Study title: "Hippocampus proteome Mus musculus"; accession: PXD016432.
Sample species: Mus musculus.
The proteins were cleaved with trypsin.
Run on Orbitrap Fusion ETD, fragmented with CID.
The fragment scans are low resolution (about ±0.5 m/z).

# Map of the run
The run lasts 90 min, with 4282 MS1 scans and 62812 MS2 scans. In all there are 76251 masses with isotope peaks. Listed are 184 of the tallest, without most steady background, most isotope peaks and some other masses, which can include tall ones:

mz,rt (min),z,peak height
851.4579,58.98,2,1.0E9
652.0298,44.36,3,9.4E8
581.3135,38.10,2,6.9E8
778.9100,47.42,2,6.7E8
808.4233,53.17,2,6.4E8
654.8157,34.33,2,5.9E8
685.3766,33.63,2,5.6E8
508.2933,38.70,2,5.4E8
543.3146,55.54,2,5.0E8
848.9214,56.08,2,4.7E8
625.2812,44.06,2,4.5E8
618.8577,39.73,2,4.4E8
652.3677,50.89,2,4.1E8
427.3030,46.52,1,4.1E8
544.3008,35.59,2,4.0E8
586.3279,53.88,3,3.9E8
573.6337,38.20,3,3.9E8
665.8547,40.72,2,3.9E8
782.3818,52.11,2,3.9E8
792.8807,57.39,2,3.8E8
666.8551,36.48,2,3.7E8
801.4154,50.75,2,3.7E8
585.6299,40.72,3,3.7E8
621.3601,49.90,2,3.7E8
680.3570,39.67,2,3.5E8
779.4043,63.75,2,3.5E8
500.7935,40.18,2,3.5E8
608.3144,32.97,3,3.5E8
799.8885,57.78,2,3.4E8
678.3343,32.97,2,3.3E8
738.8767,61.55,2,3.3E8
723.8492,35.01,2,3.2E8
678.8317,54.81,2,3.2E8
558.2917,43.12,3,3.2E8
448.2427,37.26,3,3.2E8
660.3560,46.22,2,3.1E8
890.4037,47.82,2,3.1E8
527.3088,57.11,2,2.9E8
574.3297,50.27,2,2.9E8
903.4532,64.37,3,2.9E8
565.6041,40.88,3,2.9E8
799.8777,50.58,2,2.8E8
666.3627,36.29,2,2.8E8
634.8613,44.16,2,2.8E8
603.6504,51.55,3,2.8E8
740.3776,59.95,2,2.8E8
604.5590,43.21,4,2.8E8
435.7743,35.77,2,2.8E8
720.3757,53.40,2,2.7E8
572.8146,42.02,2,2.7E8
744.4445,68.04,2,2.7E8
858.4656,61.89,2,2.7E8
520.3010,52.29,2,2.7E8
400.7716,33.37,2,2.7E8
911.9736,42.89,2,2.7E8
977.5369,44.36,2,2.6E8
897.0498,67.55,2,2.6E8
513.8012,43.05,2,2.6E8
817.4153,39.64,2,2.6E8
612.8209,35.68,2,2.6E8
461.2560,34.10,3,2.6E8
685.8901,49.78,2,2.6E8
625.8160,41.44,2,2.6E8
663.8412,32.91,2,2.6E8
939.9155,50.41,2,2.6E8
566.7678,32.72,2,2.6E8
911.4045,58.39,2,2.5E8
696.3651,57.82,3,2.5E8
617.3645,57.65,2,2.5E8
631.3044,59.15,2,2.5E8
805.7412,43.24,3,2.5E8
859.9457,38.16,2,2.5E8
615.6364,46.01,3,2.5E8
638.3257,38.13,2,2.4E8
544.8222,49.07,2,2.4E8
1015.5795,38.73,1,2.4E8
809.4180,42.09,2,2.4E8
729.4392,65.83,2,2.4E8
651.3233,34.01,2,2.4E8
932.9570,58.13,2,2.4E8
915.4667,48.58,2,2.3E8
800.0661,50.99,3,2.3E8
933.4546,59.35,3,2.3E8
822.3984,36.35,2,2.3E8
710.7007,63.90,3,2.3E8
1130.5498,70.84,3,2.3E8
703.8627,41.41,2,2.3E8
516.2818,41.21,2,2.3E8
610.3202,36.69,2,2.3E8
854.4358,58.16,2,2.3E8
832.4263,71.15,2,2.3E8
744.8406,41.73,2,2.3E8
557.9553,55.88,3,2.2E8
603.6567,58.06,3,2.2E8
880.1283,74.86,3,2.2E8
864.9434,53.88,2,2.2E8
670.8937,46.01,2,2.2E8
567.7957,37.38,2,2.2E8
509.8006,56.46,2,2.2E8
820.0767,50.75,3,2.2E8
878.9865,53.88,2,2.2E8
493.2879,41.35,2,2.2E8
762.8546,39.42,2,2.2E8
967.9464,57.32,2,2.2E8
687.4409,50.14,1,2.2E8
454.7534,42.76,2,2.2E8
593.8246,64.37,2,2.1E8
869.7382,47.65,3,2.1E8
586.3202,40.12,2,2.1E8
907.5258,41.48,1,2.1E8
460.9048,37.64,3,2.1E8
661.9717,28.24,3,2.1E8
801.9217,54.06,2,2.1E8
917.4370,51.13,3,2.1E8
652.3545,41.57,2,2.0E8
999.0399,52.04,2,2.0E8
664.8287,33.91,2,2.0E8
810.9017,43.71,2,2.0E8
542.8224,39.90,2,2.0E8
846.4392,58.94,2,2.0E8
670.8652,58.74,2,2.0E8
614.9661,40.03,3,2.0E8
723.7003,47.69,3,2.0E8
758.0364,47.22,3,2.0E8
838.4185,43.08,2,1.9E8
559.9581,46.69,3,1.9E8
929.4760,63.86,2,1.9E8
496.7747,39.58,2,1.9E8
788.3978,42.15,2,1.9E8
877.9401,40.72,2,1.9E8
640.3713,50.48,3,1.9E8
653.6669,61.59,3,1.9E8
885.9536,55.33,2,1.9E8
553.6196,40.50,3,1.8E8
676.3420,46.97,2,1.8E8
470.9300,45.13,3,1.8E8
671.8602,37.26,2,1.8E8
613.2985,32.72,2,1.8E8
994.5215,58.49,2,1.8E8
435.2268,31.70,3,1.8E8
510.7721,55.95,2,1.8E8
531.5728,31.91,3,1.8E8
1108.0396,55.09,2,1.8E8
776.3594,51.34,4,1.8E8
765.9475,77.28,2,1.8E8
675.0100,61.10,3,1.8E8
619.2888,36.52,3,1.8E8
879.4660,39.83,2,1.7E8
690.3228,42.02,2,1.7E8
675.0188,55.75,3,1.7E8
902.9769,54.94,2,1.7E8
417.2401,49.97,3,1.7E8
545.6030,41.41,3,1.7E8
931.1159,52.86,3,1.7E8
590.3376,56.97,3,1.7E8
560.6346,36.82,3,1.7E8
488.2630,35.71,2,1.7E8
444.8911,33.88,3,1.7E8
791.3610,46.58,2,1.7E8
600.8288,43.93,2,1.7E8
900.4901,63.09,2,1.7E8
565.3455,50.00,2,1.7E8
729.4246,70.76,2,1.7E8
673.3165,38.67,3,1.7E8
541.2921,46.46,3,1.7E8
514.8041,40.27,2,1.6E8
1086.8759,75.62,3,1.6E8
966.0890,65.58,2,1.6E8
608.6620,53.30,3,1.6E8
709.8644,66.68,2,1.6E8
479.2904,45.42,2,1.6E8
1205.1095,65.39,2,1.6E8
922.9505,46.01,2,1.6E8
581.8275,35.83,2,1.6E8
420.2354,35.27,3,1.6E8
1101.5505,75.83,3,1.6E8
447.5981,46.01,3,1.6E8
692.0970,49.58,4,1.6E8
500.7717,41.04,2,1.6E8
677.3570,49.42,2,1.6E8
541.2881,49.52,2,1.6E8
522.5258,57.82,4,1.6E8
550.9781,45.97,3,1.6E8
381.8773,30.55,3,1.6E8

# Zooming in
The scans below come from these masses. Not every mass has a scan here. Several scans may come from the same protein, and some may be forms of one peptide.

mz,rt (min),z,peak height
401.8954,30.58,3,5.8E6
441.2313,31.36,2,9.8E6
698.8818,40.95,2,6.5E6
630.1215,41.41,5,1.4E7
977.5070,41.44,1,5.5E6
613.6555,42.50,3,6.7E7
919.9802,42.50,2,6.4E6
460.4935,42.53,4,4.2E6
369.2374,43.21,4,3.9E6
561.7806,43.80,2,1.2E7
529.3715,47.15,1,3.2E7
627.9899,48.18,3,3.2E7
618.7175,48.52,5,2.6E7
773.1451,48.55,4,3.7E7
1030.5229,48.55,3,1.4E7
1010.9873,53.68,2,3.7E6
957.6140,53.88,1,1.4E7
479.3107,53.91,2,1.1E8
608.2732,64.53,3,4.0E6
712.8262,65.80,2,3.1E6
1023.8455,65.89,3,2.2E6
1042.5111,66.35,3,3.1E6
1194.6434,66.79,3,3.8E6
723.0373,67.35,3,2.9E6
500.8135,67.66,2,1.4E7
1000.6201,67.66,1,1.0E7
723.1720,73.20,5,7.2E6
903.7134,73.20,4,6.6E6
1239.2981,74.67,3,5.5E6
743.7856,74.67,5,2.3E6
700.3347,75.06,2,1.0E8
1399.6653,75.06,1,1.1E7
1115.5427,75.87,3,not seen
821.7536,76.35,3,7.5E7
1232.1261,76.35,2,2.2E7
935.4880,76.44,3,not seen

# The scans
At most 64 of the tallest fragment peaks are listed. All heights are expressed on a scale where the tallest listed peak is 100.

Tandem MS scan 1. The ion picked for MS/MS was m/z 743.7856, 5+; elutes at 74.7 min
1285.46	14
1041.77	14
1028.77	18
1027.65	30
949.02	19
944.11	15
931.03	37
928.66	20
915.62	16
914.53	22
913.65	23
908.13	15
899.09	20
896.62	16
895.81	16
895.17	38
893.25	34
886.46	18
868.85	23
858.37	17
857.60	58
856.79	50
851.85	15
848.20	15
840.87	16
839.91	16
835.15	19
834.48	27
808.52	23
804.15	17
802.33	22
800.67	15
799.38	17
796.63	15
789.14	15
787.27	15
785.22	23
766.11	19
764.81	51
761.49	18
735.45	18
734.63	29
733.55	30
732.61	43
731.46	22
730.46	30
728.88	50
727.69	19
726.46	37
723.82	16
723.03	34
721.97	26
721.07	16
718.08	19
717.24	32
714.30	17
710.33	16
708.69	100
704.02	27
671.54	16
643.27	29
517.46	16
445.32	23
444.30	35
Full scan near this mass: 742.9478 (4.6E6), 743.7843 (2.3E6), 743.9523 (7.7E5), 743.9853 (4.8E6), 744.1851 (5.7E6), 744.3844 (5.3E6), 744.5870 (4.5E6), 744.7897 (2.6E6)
Rank 1: LLKPPGSDVLC[Carbamidomethyl]ILGAGVQAYSHYEIFTEQFSFK
Certainty: strong
Identified fragments: 785.22 [y6]; 886.46 [y7]; 517.46 [y8^2]; 913.65 [y14^2]; 949.02 [y15^2]; 708.69 [y17^3]; 808.52 [b8]; 704.02 [b13^2]; 732.61 [b14^2]; 796.63 [b16^2]; 1285.46 [b24^2]; 895.17 [b25^3]

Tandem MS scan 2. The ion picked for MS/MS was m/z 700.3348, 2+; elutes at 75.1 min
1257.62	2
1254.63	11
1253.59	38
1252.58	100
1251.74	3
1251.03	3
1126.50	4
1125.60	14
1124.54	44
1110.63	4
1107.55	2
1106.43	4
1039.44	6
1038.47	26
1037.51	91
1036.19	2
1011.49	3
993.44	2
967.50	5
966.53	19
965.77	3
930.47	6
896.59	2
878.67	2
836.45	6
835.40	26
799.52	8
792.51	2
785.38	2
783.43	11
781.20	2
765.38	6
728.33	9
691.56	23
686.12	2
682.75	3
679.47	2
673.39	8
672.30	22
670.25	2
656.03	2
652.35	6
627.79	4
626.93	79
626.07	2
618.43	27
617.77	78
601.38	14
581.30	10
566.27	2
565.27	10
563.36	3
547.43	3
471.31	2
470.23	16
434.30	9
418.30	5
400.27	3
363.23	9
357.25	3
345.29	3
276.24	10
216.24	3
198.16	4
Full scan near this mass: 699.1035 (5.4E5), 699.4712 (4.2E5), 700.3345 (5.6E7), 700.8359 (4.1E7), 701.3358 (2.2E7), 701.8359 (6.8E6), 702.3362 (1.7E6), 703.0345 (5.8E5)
Rank 1: [Carbamyl]-VVDLMAYMASKE
Certainty: strong
Identified fragments: 276.24 [y2]; 363.23 [y3]; 434.30 [y4]; 565.27 [y5]; 728.33 [y6]; 799.52 [y7]; 400.27 [y7^2]; 930.47 [y8]; 1257.62 [y11]; 357.25 [b3]; 470.23 [b4]; 601.38 [b5]; 672.30 [b6]; 835.40 [b7]; 966.53 [b8]; 1037.51 [b9]; 1124.54 [b10]; 1252.58 [b11]; 626.93 [b11^2]; 345.29 [y3-H2O]; 1106.43 [b10-H2O]; 691.56 [p-H2O^2]; 471.31 [b4 isotope]; 566.27 [y5 isotope]; 673.39 [b6 isotope]; 836.45 [b7 isotope]; 967.50 [b8 isotope]; 1038.47 [b9 isotope]; 1125.60 [b10 isotope]; 1253.59 [b11 isotope]

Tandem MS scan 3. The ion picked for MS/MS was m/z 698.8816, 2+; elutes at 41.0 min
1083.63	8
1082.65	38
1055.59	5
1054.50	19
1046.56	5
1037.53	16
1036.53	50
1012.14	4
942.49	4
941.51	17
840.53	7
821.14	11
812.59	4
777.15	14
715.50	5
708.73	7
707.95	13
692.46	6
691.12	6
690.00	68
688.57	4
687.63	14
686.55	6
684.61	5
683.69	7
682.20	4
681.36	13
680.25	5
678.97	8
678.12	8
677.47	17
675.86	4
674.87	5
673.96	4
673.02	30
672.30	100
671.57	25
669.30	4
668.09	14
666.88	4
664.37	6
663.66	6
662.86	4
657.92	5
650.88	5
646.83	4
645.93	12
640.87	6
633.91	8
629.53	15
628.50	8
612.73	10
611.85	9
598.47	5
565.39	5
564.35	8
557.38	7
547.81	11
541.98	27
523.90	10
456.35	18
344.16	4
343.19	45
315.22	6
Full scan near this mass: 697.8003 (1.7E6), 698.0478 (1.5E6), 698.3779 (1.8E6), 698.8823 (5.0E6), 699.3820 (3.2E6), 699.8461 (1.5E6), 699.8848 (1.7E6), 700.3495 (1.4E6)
Rank 1: [Carbamyl]-SALPAQSAATLPAR
Certainty: strong
Identified fragments: 343.19 [y3]; 456.35 [y4]; 557.38 [y5]; 628.50 [y6]; 1082.65 [y11]; 541.98 [y11^2]; 598.47 [y12^2]; 633.91 [y13^2]; 315.22 [b3]; 840.53 [b9]; 941.51 [b10]; 1054.50 [b11]; 681.36 [b7-NH3]; 1036.53 [b11-H2O]; 690.00 [p-H2O^2]; 682.20 [b7-NH3 isotope]; 942.49 [b10 isotope]; 1055.59 [b11 isotope]; 1083.63 [y11 isotope]

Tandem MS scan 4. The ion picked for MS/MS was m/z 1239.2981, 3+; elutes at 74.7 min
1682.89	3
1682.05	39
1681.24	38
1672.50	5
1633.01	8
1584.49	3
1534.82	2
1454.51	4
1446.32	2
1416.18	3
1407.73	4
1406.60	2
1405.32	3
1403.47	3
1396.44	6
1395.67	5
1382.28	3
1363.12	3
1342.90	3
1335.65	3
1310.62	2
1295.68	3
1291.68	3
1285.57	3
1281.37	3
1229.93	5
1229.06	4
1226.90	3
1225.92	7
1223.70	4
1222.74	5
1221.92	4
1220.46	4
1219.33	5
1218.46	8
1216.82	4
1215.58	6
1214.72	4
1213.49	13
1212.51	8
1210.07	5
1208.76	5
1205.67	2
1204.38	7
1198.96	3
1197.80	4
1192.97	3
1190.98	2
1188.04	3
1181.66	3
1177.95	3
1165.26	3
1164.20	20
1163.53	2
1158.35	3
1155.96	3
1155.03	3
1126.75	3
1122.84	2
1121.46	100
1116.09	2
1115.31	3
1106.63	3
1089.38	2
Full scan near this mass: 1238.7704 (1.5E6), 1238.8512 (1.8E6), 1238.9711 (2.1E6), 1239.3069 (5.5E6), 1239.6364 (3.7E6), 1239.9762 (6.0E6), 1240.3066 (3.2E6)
Rank 1: LLKPPGSDVLC[Carbamidomethyl]ILGAGVQ[Deamidated]AYSHYEIFTEQFSFK
Certainty: very weak
Other possibilities: LLKPPGSDVLC[Carbamidomethyl]ILGAGVQAYSHYEIFTEQ[Deamidated]FSFK (very weak)
The site of the modification is ambiguous.
Identified fragments for the leading candidate: 1633.01 [y29^2]; 1681.24 [y30^2]; 1121.46 [y30^3]; 1164.20 [y31^3]; 1534.82 [b15]

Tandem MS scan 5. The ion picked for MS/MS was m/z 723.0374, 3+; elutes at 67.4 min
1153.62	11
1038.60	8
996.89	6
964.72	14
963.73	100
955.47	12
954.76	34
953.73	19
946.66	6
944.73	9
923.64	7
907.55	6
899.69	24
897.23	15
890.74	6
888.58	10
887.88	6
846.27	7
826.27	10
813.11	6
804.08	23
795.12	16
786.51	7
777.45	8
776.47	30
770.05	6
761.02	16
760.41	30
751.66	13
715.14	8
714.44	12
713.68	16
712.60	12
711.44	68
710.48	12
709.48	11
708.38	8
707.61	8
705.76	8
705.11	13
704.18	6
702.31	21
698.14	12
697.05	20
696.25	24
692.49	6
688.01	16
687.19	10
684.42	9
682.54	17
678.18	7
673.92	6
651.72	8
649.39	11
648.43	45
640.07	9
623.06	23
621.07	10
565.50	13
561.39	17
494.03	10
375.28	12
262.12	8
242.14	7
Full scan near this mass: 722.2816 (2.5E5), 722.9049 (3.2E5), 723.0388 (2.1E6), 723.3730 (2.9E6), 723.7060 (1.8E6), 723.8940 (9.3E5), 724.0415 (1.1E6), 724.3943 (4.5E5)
Rank 1: LQQFLRDLDDFQSWLSR
Certainty: very strong
Identified fragments: 262.12 [y2]; 375.28 [y3]; 561.39 [y4]; 648.43 [y5]; 776.47 [y6]; 923.64 [y7]; 1038.60 [y8]; 1153.62 [y9]; 826.27 [y13^2]; 899.69 [y14^2]; 963.73 [y15^2]; 242.14 [b2]; 786.51 [b6]; 565.50 [b9^2]; 623.06 [b10^2]; 804.08 [b13^2]; 897.23 [b14^2]; 953.73 [b15^2]; 682.54 [y11-H2O^2]; 954.76 [y15-H2O^2]; 751.66 [b12-H2O^2]; 795.12 [b13-H2O^2]; 944.73 [b15-H2O^2]; 760.41 [b12^2 or y12-H2O^2]; 649.39 [y5 isotope]; 777.45 [y6 isotope]

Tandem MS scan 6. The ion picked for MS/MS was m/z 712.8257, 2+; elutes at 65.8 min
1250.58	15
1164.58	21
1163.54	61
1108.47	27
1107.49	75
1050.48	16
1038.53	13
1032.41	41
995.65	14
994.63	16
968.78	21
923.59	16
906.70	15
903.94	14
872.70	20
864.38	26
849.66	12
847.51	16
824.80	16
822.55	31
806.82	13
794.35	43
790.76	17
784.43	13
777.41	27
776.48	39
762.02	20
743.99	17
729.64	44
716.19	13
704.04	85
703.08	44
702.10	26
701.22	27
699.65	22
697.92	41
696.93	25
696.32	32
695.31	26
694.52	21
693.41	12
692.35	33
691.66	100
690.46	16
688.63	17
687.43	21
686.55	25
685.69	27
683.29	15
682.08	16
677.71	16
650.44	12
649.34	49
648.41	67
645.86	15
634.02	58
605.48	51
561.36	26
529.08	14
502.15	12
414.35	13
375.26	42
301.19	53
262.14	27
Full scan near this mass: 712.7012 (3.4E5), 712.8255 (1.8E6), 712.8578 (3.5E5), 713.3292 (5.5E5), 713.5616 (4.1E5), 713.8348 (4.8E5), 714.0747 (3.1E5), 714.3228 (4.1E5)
Against scan 5, this peptide measures about 742.45 Da lighter. Recurring here: that scan's y2, y3, y4, y5, y6, y7 and y8.
Rank 1: [Carbamyl]-DLDDFQSWLSR
Certainty: strong
Identified fragments: 262.14 [y2]; 375.26 [y3]; 561.36 [y4]; 648.41 [y5]; 776.48 [y6]; 923.59 [y7]; 1038.53 [y8]; 634.02 [y10^2]; 502.15 [b4]; 864.38 [b7]; 1050.48 [b8]; 1163.54 [b9]; 1250.58 [b10]; 1032.41 [b8-H2O]; 704.04 [p-H2O^2]; 1164.58 [b9 isotope]

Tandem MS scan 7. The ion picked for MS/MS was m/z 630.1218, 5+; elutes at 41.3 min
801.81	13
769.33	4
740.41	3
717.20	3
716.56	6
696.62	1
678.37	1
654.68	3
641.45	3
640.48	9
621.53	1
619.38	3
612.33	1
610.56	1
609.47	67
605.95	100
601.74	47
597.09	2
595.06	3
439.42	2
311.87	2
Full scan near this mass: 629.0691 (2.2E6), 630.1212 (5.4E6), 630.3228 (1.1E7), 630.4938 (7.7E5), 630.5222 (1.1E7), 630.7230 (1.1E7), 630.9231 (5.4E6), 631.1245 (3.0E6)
Rank 1: RVIISAPSADAPMFVM[Carbamidomethyl]GVNHEKYDNSLK
Certainty: very weak
Other possibilities: RVIISAPSADAPM[Carbamidomethyl]FVMGVNHEKYDNSLK (very weak); RVIISAPSADAPMFVMGVNH[Carbamidomethyl]EKYDNSLK (very weak)
The site of the modification is ambiguous.
Identified fragments for the leading candidate: 640.48 [b6]; 641.45 [b6 isotope]

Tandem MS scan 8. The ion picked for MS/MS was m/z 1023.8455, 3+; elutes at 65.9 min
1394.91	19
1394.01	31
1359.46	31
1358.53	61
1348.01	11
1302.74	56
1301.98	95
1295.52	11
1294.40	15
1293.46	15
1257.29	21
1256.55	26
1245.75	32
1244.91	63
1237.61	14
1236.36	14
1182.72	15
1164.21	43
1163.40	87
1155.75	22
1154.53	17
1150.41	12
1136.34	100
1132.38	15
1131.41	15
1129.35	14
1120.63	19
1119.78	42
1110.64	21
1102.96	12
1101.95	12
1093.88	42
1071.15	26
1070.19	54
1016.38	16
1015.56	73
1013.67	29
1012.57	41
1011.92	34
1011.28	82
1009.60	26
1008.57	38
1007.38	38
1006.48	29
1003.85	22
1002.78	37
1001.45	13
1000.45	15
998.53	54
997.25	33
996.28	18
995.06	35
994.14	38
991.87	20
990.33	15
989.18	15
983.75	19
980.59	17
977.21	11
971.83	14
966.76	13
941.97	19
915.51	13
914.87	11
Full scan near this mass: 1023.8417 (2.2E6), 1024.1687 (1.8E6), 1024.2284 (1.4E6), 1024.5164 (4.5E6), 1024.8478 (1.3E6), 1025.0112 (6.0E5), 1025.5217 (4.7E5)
Rank 1: LGLALNYSVFYYEIQNAPEQAC[Carbamidomethyl]H[Carbamidomethyl]LAK
Certainty: very weak
Other possibilities: LGLALNYSVFYYEIQNAPE[Carbamidomethyl]QAC[Carbamidomethyl]HLAK (very weak)
The site of the modification is ambiguous.
Identified fragments for the leading candidate: 914.87 [y15^2]; 1070.19 [y17^2]; 1119.78 [y18^2]; 1163.40 [y19^2]; 1244.91 [y20^2]; 1301.98 [y21^2]; 1358.53 [y22^2]; 1394.01 [y23^2]; 1093.88 [b19^2]; 1110.64 [y9 or y18-H2O^2]

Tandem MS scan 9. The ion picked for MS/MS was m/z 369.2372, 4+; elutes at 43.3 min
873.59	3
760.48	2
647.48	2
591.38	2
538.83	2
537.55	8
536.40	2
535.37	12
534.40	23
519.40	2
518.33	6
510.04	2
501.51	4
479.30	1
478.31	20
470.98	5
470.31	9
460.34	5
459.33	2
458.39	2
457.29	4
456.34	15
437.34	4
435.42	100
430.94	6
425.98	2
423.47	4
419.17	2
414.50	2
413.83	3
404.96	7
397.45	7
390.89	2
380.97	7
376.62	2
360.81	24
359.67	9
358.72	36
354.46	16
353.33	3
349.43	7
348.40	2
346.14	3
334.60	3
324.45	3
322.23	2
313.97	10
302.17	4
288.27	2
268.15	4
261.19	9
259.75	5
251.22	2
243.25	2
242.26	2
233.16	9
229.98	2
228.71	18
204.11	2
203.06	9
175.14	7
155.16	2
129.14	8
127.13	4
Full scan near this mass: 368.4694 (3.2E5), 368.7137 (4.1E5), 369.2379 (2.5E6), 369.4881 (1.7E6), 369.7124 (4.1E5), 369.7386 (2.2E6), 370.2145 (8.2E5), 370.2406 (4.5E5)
Rank 1: [Carbamyl]-KLIHLEIKPAIR
Certainty: weak
Other possibilities: K[Carbamyl]LIHLEIKPAIR (very weak)
The site of the modification is ambiguous.
Identified fragments for the leading candidate: 175.14 [y1]; 288.27 [y2]; 456.34 [y4]; 228.71 [y4^2]; 349.43 [y6^2]; 233.16 [y6^3]; 413.83 [y7^2]; 470.31 [y8^2]; 313.97 [y8^3]; 538.83 [y9^2]; 435.42 [y11^3]; 518.33 [b4-NH3]; 457.29 [y4 isotope]; 519.40 [b4-NH3 isotope]

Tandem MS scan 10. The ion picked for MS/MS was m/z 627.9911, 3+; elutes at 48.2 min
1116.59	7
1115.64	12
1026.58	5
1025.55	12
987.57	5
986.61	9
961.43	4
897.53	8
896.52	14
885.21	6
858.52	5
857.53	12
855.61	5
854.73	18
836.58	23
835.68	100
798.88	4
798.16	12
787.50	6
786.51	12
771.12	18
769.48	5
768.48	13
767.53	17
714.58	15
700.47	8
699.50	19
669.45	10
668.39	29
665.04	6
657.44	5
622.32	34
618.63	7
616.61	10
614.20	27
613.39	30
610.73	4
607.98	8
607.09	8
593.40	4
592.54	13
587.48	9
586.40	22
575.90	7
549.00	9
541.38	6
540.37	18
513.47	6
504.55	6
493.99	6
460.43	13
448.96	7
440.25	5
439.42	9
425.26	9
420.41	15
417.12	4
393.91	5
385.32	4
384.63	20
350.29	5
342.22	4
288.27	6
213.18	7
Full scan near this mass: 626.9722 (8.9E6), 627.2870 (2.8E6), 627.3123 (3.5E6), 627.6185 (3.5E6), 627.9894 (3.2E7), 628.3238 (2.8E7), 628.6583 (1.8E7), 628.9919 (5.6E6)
Rank 1: [Carbamyl]-RAPAFLSAEEVQDHLR
Certainty: moderate
Identified fragments: 288.27 [y2]; 425.26 [y3]; 213.18 [y3^2]; 540.37 [y4]; 668.39 [y5]; 767.53 [y6]; 896.52 [y7]; 448.96 [y7^2]; 1025.55 [y8]; 513.47 [y8^2]; 549.00 [y9^2]; 592.54 [y10^2]; 439.42 [b4]; 586.40 [b5]; 699.50 [b6]; 786.51 [b7]; 393.91 [b7^2]; 857.53 [b8]; 986.61 [b9]; 493.99 [b9^2]; 1115.64 [b10]; 607.98 [b11^2]; 854.73 [b15^2]; 420.41 [b8-H2O^2]; 622.32 [p-H2O^3]; 541.38 [y4 isotope]; 587.48 [b5 isotope]; 669.45 [y5 isotope]; 700.47 [b6 isotope]; 787.50 [b7 isotope]; 858.52 [b8 isotope]; 897.53 [y7 isotope]; 987.57 [b9 isotope]; 1026.58 [y8 isotope]; 1116.59 [b10 isotope]

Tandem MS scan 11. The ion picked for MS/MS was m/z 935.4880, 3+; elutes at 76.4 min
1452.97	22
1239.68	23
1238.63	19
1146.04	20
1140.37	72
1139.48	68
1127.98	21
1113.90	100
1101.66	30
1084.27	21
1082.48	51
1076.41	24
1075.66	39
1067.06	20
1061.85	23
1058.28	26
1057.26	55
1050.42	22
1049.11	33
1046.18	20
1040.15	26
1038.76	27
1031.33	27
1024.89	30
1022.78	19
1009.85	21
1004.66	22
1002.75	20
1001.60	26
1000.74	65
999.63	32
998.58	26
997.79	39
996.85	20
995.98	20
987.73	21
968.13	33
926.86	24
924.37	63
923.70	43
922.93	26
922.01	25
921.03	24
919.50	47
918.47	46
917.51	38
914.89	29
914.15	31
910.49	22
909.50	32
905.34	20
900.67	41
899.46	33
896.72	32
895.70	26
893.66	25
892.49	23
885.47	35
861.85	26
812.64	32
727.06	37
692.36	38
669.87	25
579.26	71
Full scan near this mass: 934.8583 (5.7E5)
Rank 1: [Carbamyl]-LGKSEVELVQLVIDGVNYLIDC[Carbamidomethyl]ER
Certainty: moderate
Identified fragments: 579.26 [y4]; 692.36 [y5]; 1082.48 [y8]; 1238.63 [y10]; 899.46 [b8]; 1239.68 [b11]; 669.87 [b12^2]; 812.64 [b15^2]; 861.85 [b16^2]; 919.50 [b17^2]; 1000.74 [b18^2]; 1057.26 [b19^2]; 1113.90 [b20^2]

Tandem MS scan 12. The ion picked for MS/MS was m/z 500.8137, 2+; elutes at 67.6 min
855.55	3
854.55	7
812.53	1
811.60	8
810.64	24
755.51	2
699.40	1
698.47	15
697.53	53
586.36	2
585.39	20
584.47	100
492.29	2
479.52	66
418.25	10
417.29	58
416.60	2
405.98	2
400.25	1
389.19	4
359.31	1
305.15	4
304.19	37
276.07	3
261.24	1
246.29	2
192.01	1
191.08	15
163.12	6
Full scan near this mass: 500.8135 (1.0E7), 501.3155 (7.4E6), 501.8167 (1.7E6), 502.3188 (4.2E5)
Rank 1: [Carbamyl]-FIIPQIVK
Certainty: strong
Identified fragments: 246.29 [y2]; 359.31 [y3]; 584.47 [y5]; 697.53 [y6]; 810.64 [y7]; 191.08 [b1]; 304.19 [b2]; 417.29 [b3]; 755.51 [b6]; 854.55 [b7]; 163.12 [a1]; 389.19 [a3]; 418.25 [b3 isotope]; 585.39 [y5 isotope]; 698.47 [y6 isotope]; 811.60 [y7 isotope]; 855.55 [b7 isotope]

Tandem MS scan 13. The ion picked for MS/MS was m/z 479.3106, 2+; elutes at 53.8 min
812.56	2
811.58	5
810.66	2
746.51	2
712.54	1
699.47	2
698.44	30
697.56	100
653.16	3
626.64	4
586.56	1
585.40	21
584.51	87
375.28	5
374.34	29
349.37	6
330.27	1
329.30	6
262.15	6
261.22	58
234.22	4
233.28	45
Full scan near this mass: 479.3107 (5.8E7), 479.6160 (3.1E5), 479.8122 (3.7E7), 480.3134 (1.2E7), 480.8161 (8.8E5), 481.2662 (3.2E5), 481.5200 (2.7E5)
Against scan 12, the neutral mass is about 43.01 Da lighter. Shared peaks include scan 12's y5, y6 and y7. Moved by the same mass: scan 12's b2 to 261.22, b3 to 374.34, b6 to 712.54, b7 to 811.58.
Rank 1: FIIPQIVK
Certainty: very strong
Identified fragments: 584.51 [y5]; 697.56 [y6]; 349.37 [y6^2]; 810.66 [y7]; 261.22 [b2]; 374.34 [b3]; 712.54 [b6]; 811.58 [b7]; 233.28 [a2]; 375.28 [b3 isotope]; 585.40 [y5 isotope]; 698.44 [y6 isotope]; 812.56 [b7 isotope]

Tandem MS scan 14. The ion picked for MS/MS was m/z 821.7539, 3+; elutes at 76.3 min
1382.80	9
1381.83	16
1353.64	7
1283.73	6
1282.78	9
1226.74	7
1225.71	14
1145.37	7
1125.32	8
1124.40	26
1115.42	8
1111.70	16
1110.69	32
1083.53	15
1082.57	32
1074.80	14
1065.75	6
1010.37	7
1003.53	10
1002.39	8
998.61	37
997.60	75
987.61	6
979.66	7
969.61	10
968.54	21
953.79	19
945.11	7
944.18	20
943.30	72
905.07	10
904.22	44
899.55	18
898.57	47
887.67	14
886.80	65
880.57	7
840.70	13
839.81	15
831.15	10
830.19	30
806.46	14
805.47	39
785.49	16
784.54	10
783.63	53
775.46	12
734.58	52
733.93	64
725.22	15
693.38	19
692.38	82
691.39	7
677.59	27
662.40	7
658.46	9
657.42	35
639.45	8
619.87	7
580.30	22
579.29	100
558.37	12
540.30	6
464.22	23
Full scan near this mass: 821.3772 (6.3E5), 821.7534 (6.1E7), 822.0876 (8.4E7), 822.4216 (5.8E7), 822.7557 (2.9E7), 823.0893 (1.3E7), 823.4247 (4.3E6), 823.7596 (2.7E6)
Rank 1: SEVELVQLVIDGVNYLIDC[Carbamidomethyl]ER
Certainty: very strong
Identified fragments: 464.22 [y3]; 579.29 [y4]; 692.38 [y5]; 805.47 [y6]; 968.54 [y7]; 1082.57 [y8]; 619.87 [y10^2]; 1353.64 [y11]; 677.59 [y11^2]; 733.93 [y12^2]; 783.63 [y13^2]; 839.81 [y14^2]; 904.22 [y15^2]; 953.79 [y16^2]; 1010.37 [y17^2]; 1074.80 [y18^2]; 1124.40 [y19^2]; 558.37 [b5]; 657.42 [b6]; 785.49 [b7]; 898.57 [b8]; 997.60 [b9]; 1110.69 [b10]; 1225.71 [b11]; 1282.78 [b12]; 1381.83 [b13]; 691.39 [b13^2]; 830.19 [b15^2]; 886.80 [b16^2]; 943.30 [b17^2]; 1145.37 [b20^2]; 1065.75 [y18-H2O^2]; 540.30 [b5-H2O]; 639.45 [b6-H2O]; 880.57 [b8-H2O]; 979.66 [b9-H2O]; 580.30 [y4 isotope]; 658.46 [b6 isotope]; 693.38 [y5 isotope]; 806.46 [y6 isotope]; 899.55 [b8 isotope]; 969.61 [y7 isotope]; 998.61 [b9 isotope]; 1083.53 [y8 isotope]; 1111.70 [b10 isotope]; 1226.74 [b11 isotope]; 1283.73 [b12 isotope]; 1382.80 [b13 isotope]

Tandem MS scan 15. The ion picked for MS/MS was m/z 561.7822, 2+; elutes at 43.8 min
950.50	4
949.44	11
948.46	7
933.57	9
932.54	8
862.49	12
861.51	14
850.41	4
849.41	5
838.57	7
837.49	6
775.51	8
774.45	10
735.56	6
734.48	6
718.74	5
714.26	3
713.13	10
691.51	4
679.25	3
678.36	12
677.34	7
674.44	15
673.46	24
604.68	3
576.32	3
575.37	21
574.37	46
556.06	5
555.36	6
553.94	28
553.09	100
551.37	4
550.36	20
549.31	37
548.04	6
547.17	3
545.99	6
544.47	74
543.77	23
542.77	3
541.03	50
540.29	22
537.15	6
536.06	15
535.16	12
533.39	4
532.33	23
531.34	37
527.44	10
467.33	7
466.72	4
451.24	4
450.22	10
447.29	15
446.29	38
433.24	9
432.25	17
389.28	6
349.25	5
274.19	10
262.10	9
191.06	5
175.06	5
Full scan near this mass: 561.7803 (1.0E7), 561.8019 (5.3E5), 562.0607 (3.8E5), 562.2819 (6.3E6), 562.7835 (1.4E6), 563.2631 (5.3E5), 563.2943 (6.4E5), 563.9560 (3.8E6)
Rank 1: [Carbamyl]-FASTVQGDVR
Certainty: strong
Identified fragments: 175.06 [y1]; 274.19 [y2]; 389.28 [y3]; 446.29 [y4]; 574.37 [y5]; 673.46 [y6]; 774.45 [y7]; 861.51 [y8]; 932.54 [y9]; 191.06 [b1]; 262.10 [b2]; 349.25 [b3]; 450.22 [b4]; 549.31 [b5]; 677.34 [b6]; 734.48 [b7]; 849.41 [b8]; 948.46 [b9]; 432.25 [b4-H2O]; 531.34 [b5-H2O]; 553.09 [p-H2O^2]; 447.29 [y4 isotope]; 451.24 [b4 isotope]; 575.37 [y5 isotope]

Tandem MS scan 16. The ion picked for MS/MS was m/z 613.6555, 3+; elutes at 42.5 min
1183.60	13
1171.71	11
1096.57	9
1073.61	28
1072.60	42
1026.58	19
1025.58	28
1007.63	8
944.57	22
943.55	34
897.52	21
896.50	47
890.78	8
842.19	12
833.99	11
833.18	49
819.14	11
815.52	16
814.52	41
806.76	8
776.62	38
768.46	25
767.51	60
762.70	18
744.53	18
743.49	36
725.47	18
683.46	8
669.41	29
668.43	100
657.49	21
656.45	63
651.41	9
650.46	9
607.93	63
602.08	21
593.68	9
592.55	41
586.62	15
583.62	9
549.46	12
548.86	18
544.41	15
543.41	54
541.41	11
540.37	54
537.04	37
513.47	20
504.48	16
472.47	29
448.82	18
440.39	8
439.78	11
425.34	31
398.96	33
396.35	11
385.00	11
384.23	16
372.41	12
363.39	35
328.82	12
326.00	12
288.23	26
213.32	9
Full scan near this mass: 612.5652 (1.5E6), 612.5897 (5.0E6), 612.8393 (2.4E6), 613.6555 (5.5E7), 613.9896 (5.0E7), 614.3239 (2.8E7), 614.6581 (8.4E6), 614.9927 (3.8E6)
Rank 1: RAPAFLSAEEVQDHLR
Certainty: very strong
Identified fragments: 288.23 [y2]; 425.34 [y3]; 213.32 [y3^2]; 540.37 [y4]; 668.43 [y5]; 767.51 [y6]; 896.50 [y7]; 448.82 [y7^2]; 1025.58 [y8]; 513.47 [y8^2]; 1096.57 [y9]; 548.86 [y9^2]; 1183.60 [y10]; 592.55 [y10^2]; 806.76 [y14^2]; 842.19 [y15^2]; 396.35 [b4]; 543.41 [b5]; 656.45 [b6]; 328.82 [b6^2]; 743.49 [b7]; 372.41 [b7^2]; 814.52 [b8]; 943.55 [b9]; 472.47 [b9^2]; 1072.60 [b10]; 537.04 [b10^2]; 1171.71 [b11]; 586.62 [b11^2]; 776.62 [b14^2]; 833.18 [b15^2]; 651.41 [y5-NH3]; 1007.63 [y8-H2O]; 504.48 [y8-H2O^2]; 725.47 [b7-H2O]; 398.96 [b8-H2O^2]; 650.46 [b12^2 or y5-H2O]; 607.93 [p-H2O^3]; 541.41 [y4 isotope]; 544.41 [b5 isotope]; 657.49 [b6 isotope]; 669.41 [y5 isotope]; 744.53 [b7 isotope]; 768.46 [y6 isotope]; 815.52 [b8 isotope]; 897.52 [y7 isotope]; 944.57 [b9 isotope]; 1026.58 [y8 isotope]; 1073.61 [b10 isotope]

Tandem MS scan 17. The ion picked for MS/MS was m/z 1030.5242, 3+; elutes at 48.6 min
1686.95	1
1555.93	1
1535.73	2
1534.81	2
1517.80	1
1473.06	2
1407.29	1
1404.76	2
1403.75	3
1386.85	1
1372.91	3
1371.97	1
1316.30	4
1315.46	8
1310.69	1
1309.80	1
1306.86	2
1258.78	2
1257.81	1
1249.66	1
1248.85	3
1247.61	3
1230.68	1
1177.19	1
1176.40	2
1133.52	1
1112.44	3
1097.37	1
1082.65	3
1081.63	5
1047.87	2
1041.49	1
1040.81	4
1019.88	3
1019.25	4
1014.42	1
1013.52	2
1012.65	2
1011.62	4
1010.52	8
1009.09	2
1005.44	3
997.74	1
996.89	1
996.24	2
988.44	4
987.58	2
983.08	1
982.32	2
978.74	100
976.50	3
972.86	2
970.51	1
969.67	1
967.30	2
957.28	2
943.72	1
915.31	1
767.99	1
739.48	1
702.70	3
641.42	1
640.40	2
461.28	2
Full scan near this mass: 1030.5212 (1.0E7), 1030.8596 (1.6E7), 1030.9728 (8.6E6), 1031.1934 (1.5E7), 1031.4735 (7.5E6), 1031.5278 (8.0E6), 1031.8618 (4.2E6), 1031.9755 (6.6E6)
Rank 1: RVIISAPSADAPMFVMGVNHEKYDNSLK
Certainty: very strong
Identified fragments: 461.28 [y4]; 1247.61 [y10]; 1403.75 [y12]; 1534.81 [y13]; 1040.81 [y18^2]; 640.40 [b6]; 1010.52 [b10]; 1081.63 [b11]; 1315.46 [b24^2]; 1248.85 [b23-H2O^2]; 978.74 [y27^3 or b19^2]; 1011.62 [b10 isotope]; 1082.65 [b11 isotope]; 1404.76 [y12 isotope]; 1535.73 [y13 isotope]

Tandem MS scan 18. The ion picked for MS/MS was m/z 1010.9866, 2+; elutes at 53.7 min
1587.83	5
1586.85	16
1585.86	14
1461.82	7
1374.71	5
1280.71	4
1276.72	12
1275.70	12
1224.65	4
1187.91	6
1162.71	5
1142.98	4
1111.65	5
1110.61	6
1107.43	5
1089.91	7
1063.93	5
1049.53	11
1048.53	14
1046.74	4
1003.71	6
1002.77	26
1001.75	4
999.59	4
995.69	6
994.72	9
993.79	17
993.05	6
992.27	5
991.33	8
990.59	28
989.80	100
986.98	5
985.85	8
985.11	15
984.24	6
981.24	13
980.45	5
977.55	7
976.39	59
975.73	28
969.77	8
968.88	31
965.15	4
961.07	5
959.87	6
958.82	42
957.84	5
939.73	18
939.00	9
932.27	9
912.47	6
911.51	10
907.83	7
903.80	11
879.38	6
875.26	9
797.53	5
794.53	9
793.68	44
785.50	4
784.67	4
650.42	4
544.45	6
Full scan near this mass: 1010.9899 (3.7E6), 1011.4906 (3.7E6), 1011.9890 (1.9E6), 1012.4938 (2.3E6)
Rank 1: [Carbamyl]-TAGYPNVNIHNFTTSWR
Certainty: strong
Identified fragments: 650.42 [y5]; 797.53 [y6]; 911.51 [y7]; 1048.53 [y8]; 1275.70 [y10]; 1374.71 [y11]; 1585.86 [y13]; 793.68 [y13^2]; 875.26 [y14^2]; 903.80 [y15^2]; 939.00 [y16^2]; 1110.61 [b10]; 1224.65 [b11]; 912.47 [y7 isotope]; 1049.53 [y8 isotope]; 1586.85 [y13 isotope]

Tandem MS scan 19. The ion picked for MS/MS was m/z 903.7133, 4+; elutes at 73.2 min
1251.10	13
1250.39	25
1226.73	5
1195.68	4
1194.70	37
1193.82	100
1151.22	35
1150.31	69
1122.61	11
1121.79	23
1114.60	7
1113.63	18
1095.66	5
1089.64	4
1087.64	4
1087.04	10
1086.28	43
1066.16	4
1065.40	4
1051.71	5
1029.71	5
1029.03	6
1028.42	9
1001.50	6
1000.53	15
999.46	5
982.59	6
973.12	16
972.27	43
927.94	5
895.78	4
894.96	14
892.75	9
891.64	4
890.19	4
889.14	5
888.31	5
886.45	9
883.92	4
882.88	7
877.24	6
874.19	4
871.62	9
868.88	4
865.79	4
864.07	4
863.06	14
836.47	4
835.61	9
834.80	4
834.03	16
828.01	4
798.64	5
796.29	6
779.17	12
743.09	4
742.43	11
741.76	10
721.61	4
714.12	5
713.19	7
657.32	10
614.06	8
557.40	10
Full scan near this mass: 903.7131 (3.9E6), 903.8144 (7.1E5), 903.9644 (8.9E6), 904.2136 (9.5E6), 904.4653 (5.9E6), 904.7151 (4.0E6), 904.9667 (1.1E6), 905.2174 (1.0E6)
Rank 1: EAALKESGDVLLSGADIFAELGEVISGAKPAHC[Carbamidomethyl]EK
Certainty: strong
Identified fragments: 863.06 [y16^2]; 972.27 [y18^2]; 1086.28 [y20^2]; 1121.79 [y21^2]; 1150.31 [y22^2]; 1193.82 [y23^2]; 1250.39 [y24^2]; 834.03 [y24^3]; 871.62 [y25^3]; 1000.53 [b10]; 1113.63 [b11]; 557.40 [b11^2]; 1226.73 [b12]; 614.06 [b12^2]; 657.32 [b13^2]; 779.17 [b16^2]; 835.61 [b17^2]; 982.59 [b10-H2O]; 1095.66 [b11-H2O]; 1001.50 [b10 isotope]; 1114.60 [b11 isotope]

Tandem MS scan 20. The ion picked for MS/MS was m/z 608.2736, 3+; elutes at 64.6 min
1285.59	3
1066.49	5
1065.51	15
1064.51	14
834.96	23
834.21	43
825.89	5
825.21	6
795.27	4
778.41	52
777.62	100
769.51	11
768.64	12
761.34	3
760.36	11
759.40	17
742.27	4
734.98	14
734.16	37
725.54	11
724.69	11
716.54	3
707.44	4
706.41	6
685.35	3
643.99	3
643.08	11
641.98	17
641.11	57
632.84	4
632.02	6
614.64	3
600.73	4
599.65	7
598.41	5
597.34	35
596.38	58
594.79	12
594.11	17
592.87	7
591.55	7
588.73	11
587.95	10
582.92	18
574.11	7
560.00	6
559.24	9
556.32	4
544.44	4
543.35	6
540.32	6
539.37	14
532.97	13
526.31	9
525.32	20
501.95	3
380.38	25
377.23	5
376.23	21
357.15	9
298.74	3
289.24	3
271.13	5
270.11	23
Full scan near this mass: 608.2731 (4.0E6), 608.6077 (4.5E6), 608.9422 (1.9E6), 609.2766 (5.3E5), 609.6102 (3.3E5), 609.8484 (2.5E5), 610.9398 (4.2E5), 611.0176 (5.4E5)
Rank 1: [Carbamyl]-LISWYDNEYGYSNR
Certainty: moderate
Identified fragments: 289.24 [y2]; 376.23 [y3]; 539.37 [y4]; 596.38 [y5]; 298.74 [y5^2]; 759.40 [y6]; 380.38 [y6^2]; 501.95 [y8^2]; 559.24 [y9^2]; 641.11 [y10^2]; 734.16 [y11^2]; 777.62 [y12^2]; 834.21 [y13^2]; 357.15 [b3]; 543.35 [b4]; 706.41 [b5]; 1064.51 [b8]; 532.97 [b8^2]; 742.27 [y6-NH3]; 525.32 [b4-H2O]; 270.11 [b2 or y4^2]; 377.23 [y3 isotope]; 526.31 [b4-H2O isotope]; 540.32 [y4 isotope]; 760.36 [y6 isotope]

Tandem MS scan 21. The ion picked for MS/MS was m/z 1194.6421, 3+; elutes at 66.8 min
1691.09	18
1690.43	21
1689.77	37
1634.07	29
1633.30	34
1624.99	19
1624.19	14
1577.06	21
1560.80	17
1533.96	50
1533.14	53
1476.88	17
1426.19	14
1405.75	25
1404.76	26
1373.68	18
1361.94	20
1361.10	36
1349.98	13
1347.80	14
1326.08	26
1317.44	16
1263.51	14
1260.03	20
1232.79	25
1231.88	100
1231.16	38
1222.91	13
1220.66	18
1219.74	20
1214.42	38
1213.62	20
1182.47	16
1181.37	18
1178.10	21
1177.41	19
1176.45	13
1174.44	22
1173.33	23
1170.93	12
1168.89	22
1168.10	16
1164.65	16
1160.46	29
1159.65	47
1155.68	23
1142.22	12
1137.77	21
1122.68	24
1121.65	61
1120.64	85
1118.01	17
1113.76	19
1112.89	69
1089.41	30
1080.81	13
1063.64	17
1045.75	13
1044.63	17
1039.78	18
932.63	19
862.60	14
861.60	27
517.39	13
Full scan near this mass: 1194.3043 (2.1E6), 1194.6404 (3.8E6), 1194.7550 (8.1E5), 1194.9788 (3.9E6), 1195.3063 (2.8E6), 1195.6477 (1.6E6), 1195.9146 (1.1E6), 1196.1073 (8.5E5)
Rank 1: LIASVADDEAAVPNN[Deamidated]KITVVGVGQVGMAC[Carbamidomethyl]AISILGK
Certainty: weak
Other possibilities: LIASVADDEAAVPN[Deamidated]NKITVVGVGQVGMAC[Carbamidomethyl]AISILGK (very weak)
The site of the modification is ambiguous.
Identified fragments for the leading candidate: 517.39 [y5]; 861.60 [y8]; 932.63 [y9]; 1063.64 [y10]; 1120.64 [y11]; 1219.74 [y12]; 1347.80 [y13]; 1404.76 [y14]; 1560.80 [y16]; 1214.42 [y24^2]; 1155.68 [b12]; 1118.01 [b23^2]; 1231.88 [b25^2]; 1361.10 [b28^2]; 1476.88 [b30^2]; 1533.14 [b31^2]; 1577.06 [b32^2]; 1633.30 [b33^2]; 1689.77 [b34^2]; 1080.81 [b22-H2O^2]; 1173.33 [b24-H2O^2]; 1222.91 [b25-H2O^2]; 1326.08 [b27^2 or y27-H2O^2]; 862.60 [y8 isotope]; 1121.65 [y11 isotope]; 1220.66 [y12 isotope]; 1405.75 [y14 isotope]

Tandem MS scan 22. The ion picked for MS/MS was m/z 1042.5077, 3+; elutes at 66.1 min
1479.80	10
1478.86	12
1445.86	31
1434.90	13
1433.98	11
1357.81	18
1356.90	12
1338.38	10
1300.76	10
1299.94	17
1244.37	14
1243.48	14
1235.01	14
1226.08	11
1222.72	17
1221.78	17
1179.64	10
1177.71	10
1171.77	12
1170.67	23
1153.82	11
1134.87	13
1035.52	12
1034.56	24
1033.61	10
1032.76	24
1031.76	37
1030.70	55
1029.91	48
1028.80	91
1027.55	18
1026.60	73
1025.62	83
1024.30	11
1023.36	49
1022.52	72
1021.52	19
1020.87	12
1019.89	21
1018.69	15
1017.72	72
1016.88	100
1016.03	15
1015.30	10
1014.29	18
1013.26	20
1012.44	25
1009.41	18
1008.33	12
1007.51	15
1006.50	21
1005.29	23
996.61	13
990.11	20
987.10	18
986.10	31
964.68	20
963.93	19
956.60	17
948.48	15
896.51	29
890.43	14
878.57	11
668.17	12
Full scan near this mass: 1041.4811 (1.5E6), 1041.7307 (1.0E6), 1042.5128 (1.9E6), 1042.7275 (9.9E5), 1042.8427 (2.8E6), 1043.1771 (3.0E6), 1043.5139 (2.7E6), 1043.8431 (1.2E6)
Rank 1: [Carbamyl]-QLENLEQQKYDDEDISEDIKFLLEK
Certainty: very weak
Identified fragments: 890.43 [y7]; 1221.78 [y10]; 1243.48 [y20^2]; 1299.94 [y21^2]; 1356.90 [y22^2]; 996.61 [b16^2]; 1009.41 [b8-NH3]

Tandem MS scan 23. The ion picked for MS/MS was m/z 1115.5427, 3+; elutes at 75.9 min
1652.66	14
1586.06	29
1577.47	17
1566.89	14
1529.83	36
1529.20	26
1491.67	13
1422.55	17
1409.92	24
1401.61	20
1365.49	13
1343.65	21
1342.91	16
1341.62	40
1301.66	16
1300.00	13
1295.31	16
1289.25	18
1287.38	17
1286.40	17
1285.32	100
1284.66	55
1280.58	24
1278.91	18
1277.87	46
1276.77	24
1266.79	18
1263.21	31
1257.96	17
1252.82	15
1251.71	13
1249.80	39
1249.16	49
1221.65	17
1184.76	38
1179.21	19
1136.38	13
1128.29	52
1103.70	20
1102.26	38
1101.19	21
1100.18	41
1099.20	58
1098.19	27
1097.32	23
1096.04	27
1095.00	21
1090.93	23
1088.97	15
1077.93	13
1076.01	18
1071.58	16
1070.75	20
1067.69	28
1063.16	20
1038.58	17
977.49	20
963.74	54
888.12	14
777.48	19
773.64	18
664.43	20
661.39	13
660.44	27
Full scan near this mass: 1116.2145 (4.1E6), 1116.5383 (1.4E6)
Rank 1: [Carbamyl]-TAFDDAIAELDTLNEDSYKDSTLIMQLLR
Certainty: weak
Identified fragments: 660.44 [y5]; 773.64 [y6]; 963.74 [y16^2]; 1070.75 [y18^2]; 1128.29 [y19^2]; 1184.76 [y20^2]; 1249.16 [y21^2]; 1284.66 [y22^2]; 1341.62 [y23^2]; 1491.67 [y26^2]; 1067.69 [y28^3]; 664.43 [b6]; 777.48 [b7]; 977.49 [b9]; 1136.38 [b20^2]; 1529.20 [b27^2]; 1586.06 [b28^2]; 1401.61 [b13-H2O]; 1277.87 [b23-H2O^2]; 661.39 [y5 isotope]

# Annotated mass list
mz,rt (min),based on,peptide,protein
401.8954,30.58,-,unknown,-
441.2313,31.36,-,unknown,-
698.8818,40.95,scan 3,[Carbamyl]-SALPAQSAATLPAR,Sptbn1
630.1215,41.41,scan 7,RVIISAPSADAPMFVM[Carbamidomethyl]GVNHEKYDNSLK (only a guess),"Gapdh, if the peptide is right"
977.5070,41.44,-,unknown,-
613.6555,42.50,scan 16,RAPAFLSAEEVQDHLR,Crym
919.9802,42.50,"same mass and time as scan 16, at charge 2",RAPAFLSAEEVQDHLR,Crym
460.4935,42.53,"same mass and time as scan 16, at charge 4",RAPAFLSAEEVQDHLR,Crym
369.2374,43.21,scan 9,[Carbamyl]-KLIHLEIKPAIR (uncertain),"Map2k1, if the peptide is right"
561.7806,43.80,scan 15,[Carbamyl]-FASTVQGDVR,Crym
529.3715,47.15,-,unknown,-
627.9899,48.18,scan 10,[Carbamyl]-RAPAFLSAEEVQDHLR (uncertain),"Crym, if the peptide is right"
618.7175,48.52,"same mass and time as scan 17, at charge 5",RVIISAPSADAPMFVMGVNHEKYDNSLK,Gapdh
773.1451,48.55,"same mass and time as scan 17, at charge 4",RVIISAPSADAPMFVMGVNHEKYDNSLK,Gapdh
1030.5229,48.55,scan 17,RVIISAPSADAPMFVMGVNHEKYDNSLK,Gapdh
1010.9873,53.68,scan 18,[Carbamyl]-TAGYPNVNIHNFTTSWR,Sptbn1
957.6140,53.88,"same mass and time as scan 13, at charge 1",FIIPQIVK,Ldhb
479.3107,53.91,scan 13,FIIPQIVK,Ldhb
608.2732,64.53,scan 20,[Carbamyl]-LISWYDNEYGYSNR (uncertain),"Gapdh, if the peptide is right"
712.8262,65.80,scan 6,[Carbamyl]-DLDDFQSWLSR,Sptbn1
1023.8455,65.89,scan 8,LGLALNYSVFYYEIQNAPEQAC[Carbamidomethyl]H[Carbamidomethyl]LAK (only a guess),"Ywhag, if the peptide is right"
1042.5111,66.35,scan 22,[Carbamyl]-QLENLEQQKYDDEDISEDIKFLLEK (only a guess),"Atp6v1h, if the peptide is right"
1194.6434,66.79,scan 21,LIASVADDEAAVPNN[Deamidated]KITVVGVGQVGMAC[Carbamidomethyl]AISILGK (only a guess),"Ldhb, if the peptide is right"
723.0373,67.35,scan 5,LQQFLRDLDDFQSWLSR,Sptbn1
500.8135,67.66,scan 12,[Carbamyl]-FIIPQIVK,Ldhb
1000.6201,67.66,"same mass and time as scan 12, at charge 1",[Carbamyl]-FIIPQIVK,Ldhb
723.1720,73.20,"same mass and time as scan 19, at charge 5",EAALKESGDVLLSGADIFAELGEVISGAKPAHC[Carbamidomethyl]EK,Crym
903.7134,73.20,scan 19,EAALKESGDVLLSGADIFAELGEVISGAKPAHC[Carbamidomethyl]EK,Crym
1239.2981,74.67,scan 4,LLKPPGSDVLC[Carbamidomethyl]ILGAGVQ[Deamidated]AYSHYEIFTEQFSFK (only a guess),"Crym, if the peptide is right"
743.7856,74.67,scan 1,LLKPPGSDVLC[Carbamidomethyl]ILGAGVQAYSHYEIFTEQFSFK,Crym
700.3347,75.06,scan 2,[Carbamyl]-VVDLMAYMASKE,Gapdh
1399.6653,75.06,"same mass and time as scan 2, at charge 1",[Carbamyl]-VVDLMAYMASKE,Gapdh
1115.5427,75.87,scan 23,[Carbamyl]-TAFDDAIAELDTLNEDSYKDSTLIMQLLR (uncertain),"Ywhag, if the peptide is right"
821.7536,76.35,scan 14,SEVELVQLVIDGVNYLIDC[Carbamidomethyl]ER,Ckmt1
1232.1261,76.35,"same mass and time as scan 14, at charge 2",SEVELVQLVIDGVNYLIDC[Carbamidomethyl]ER,Ckmt1
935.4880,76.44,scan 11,[Carbamyl]-LGKSEVELVQLVIDGVNYLIDC[Carbamidomethyl]ER (uncertain),"Ckmt1, if the peptide is right"

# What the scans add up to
- Scans 1, 15, 16 and 19: 4 peptides of Ketimine reductase mu-crystallin (Crym, O54983). These scans cover residues 3-18, 129-161, 176-185 and 251-285 of its 313 residues. Scans 4 and 10 may belong here too.
- Scans 2 and 17: 2 peptides of Glyceraldehyde-3-phosphate dehydrogenase (Gapdh, P16858). These scans cover residues 116-143 and 322-333 of its 333 residues. Scans 7 and 20 may belong here too.
- Scans 3, 5, 6 and 18: 4 peptides of Spectrin beta chain, non-erythrocytic 1 (Sptbn1, Q62261). These scans cover residues 187-203, 1064-1080 and 2177-2190 of its 2363 residues.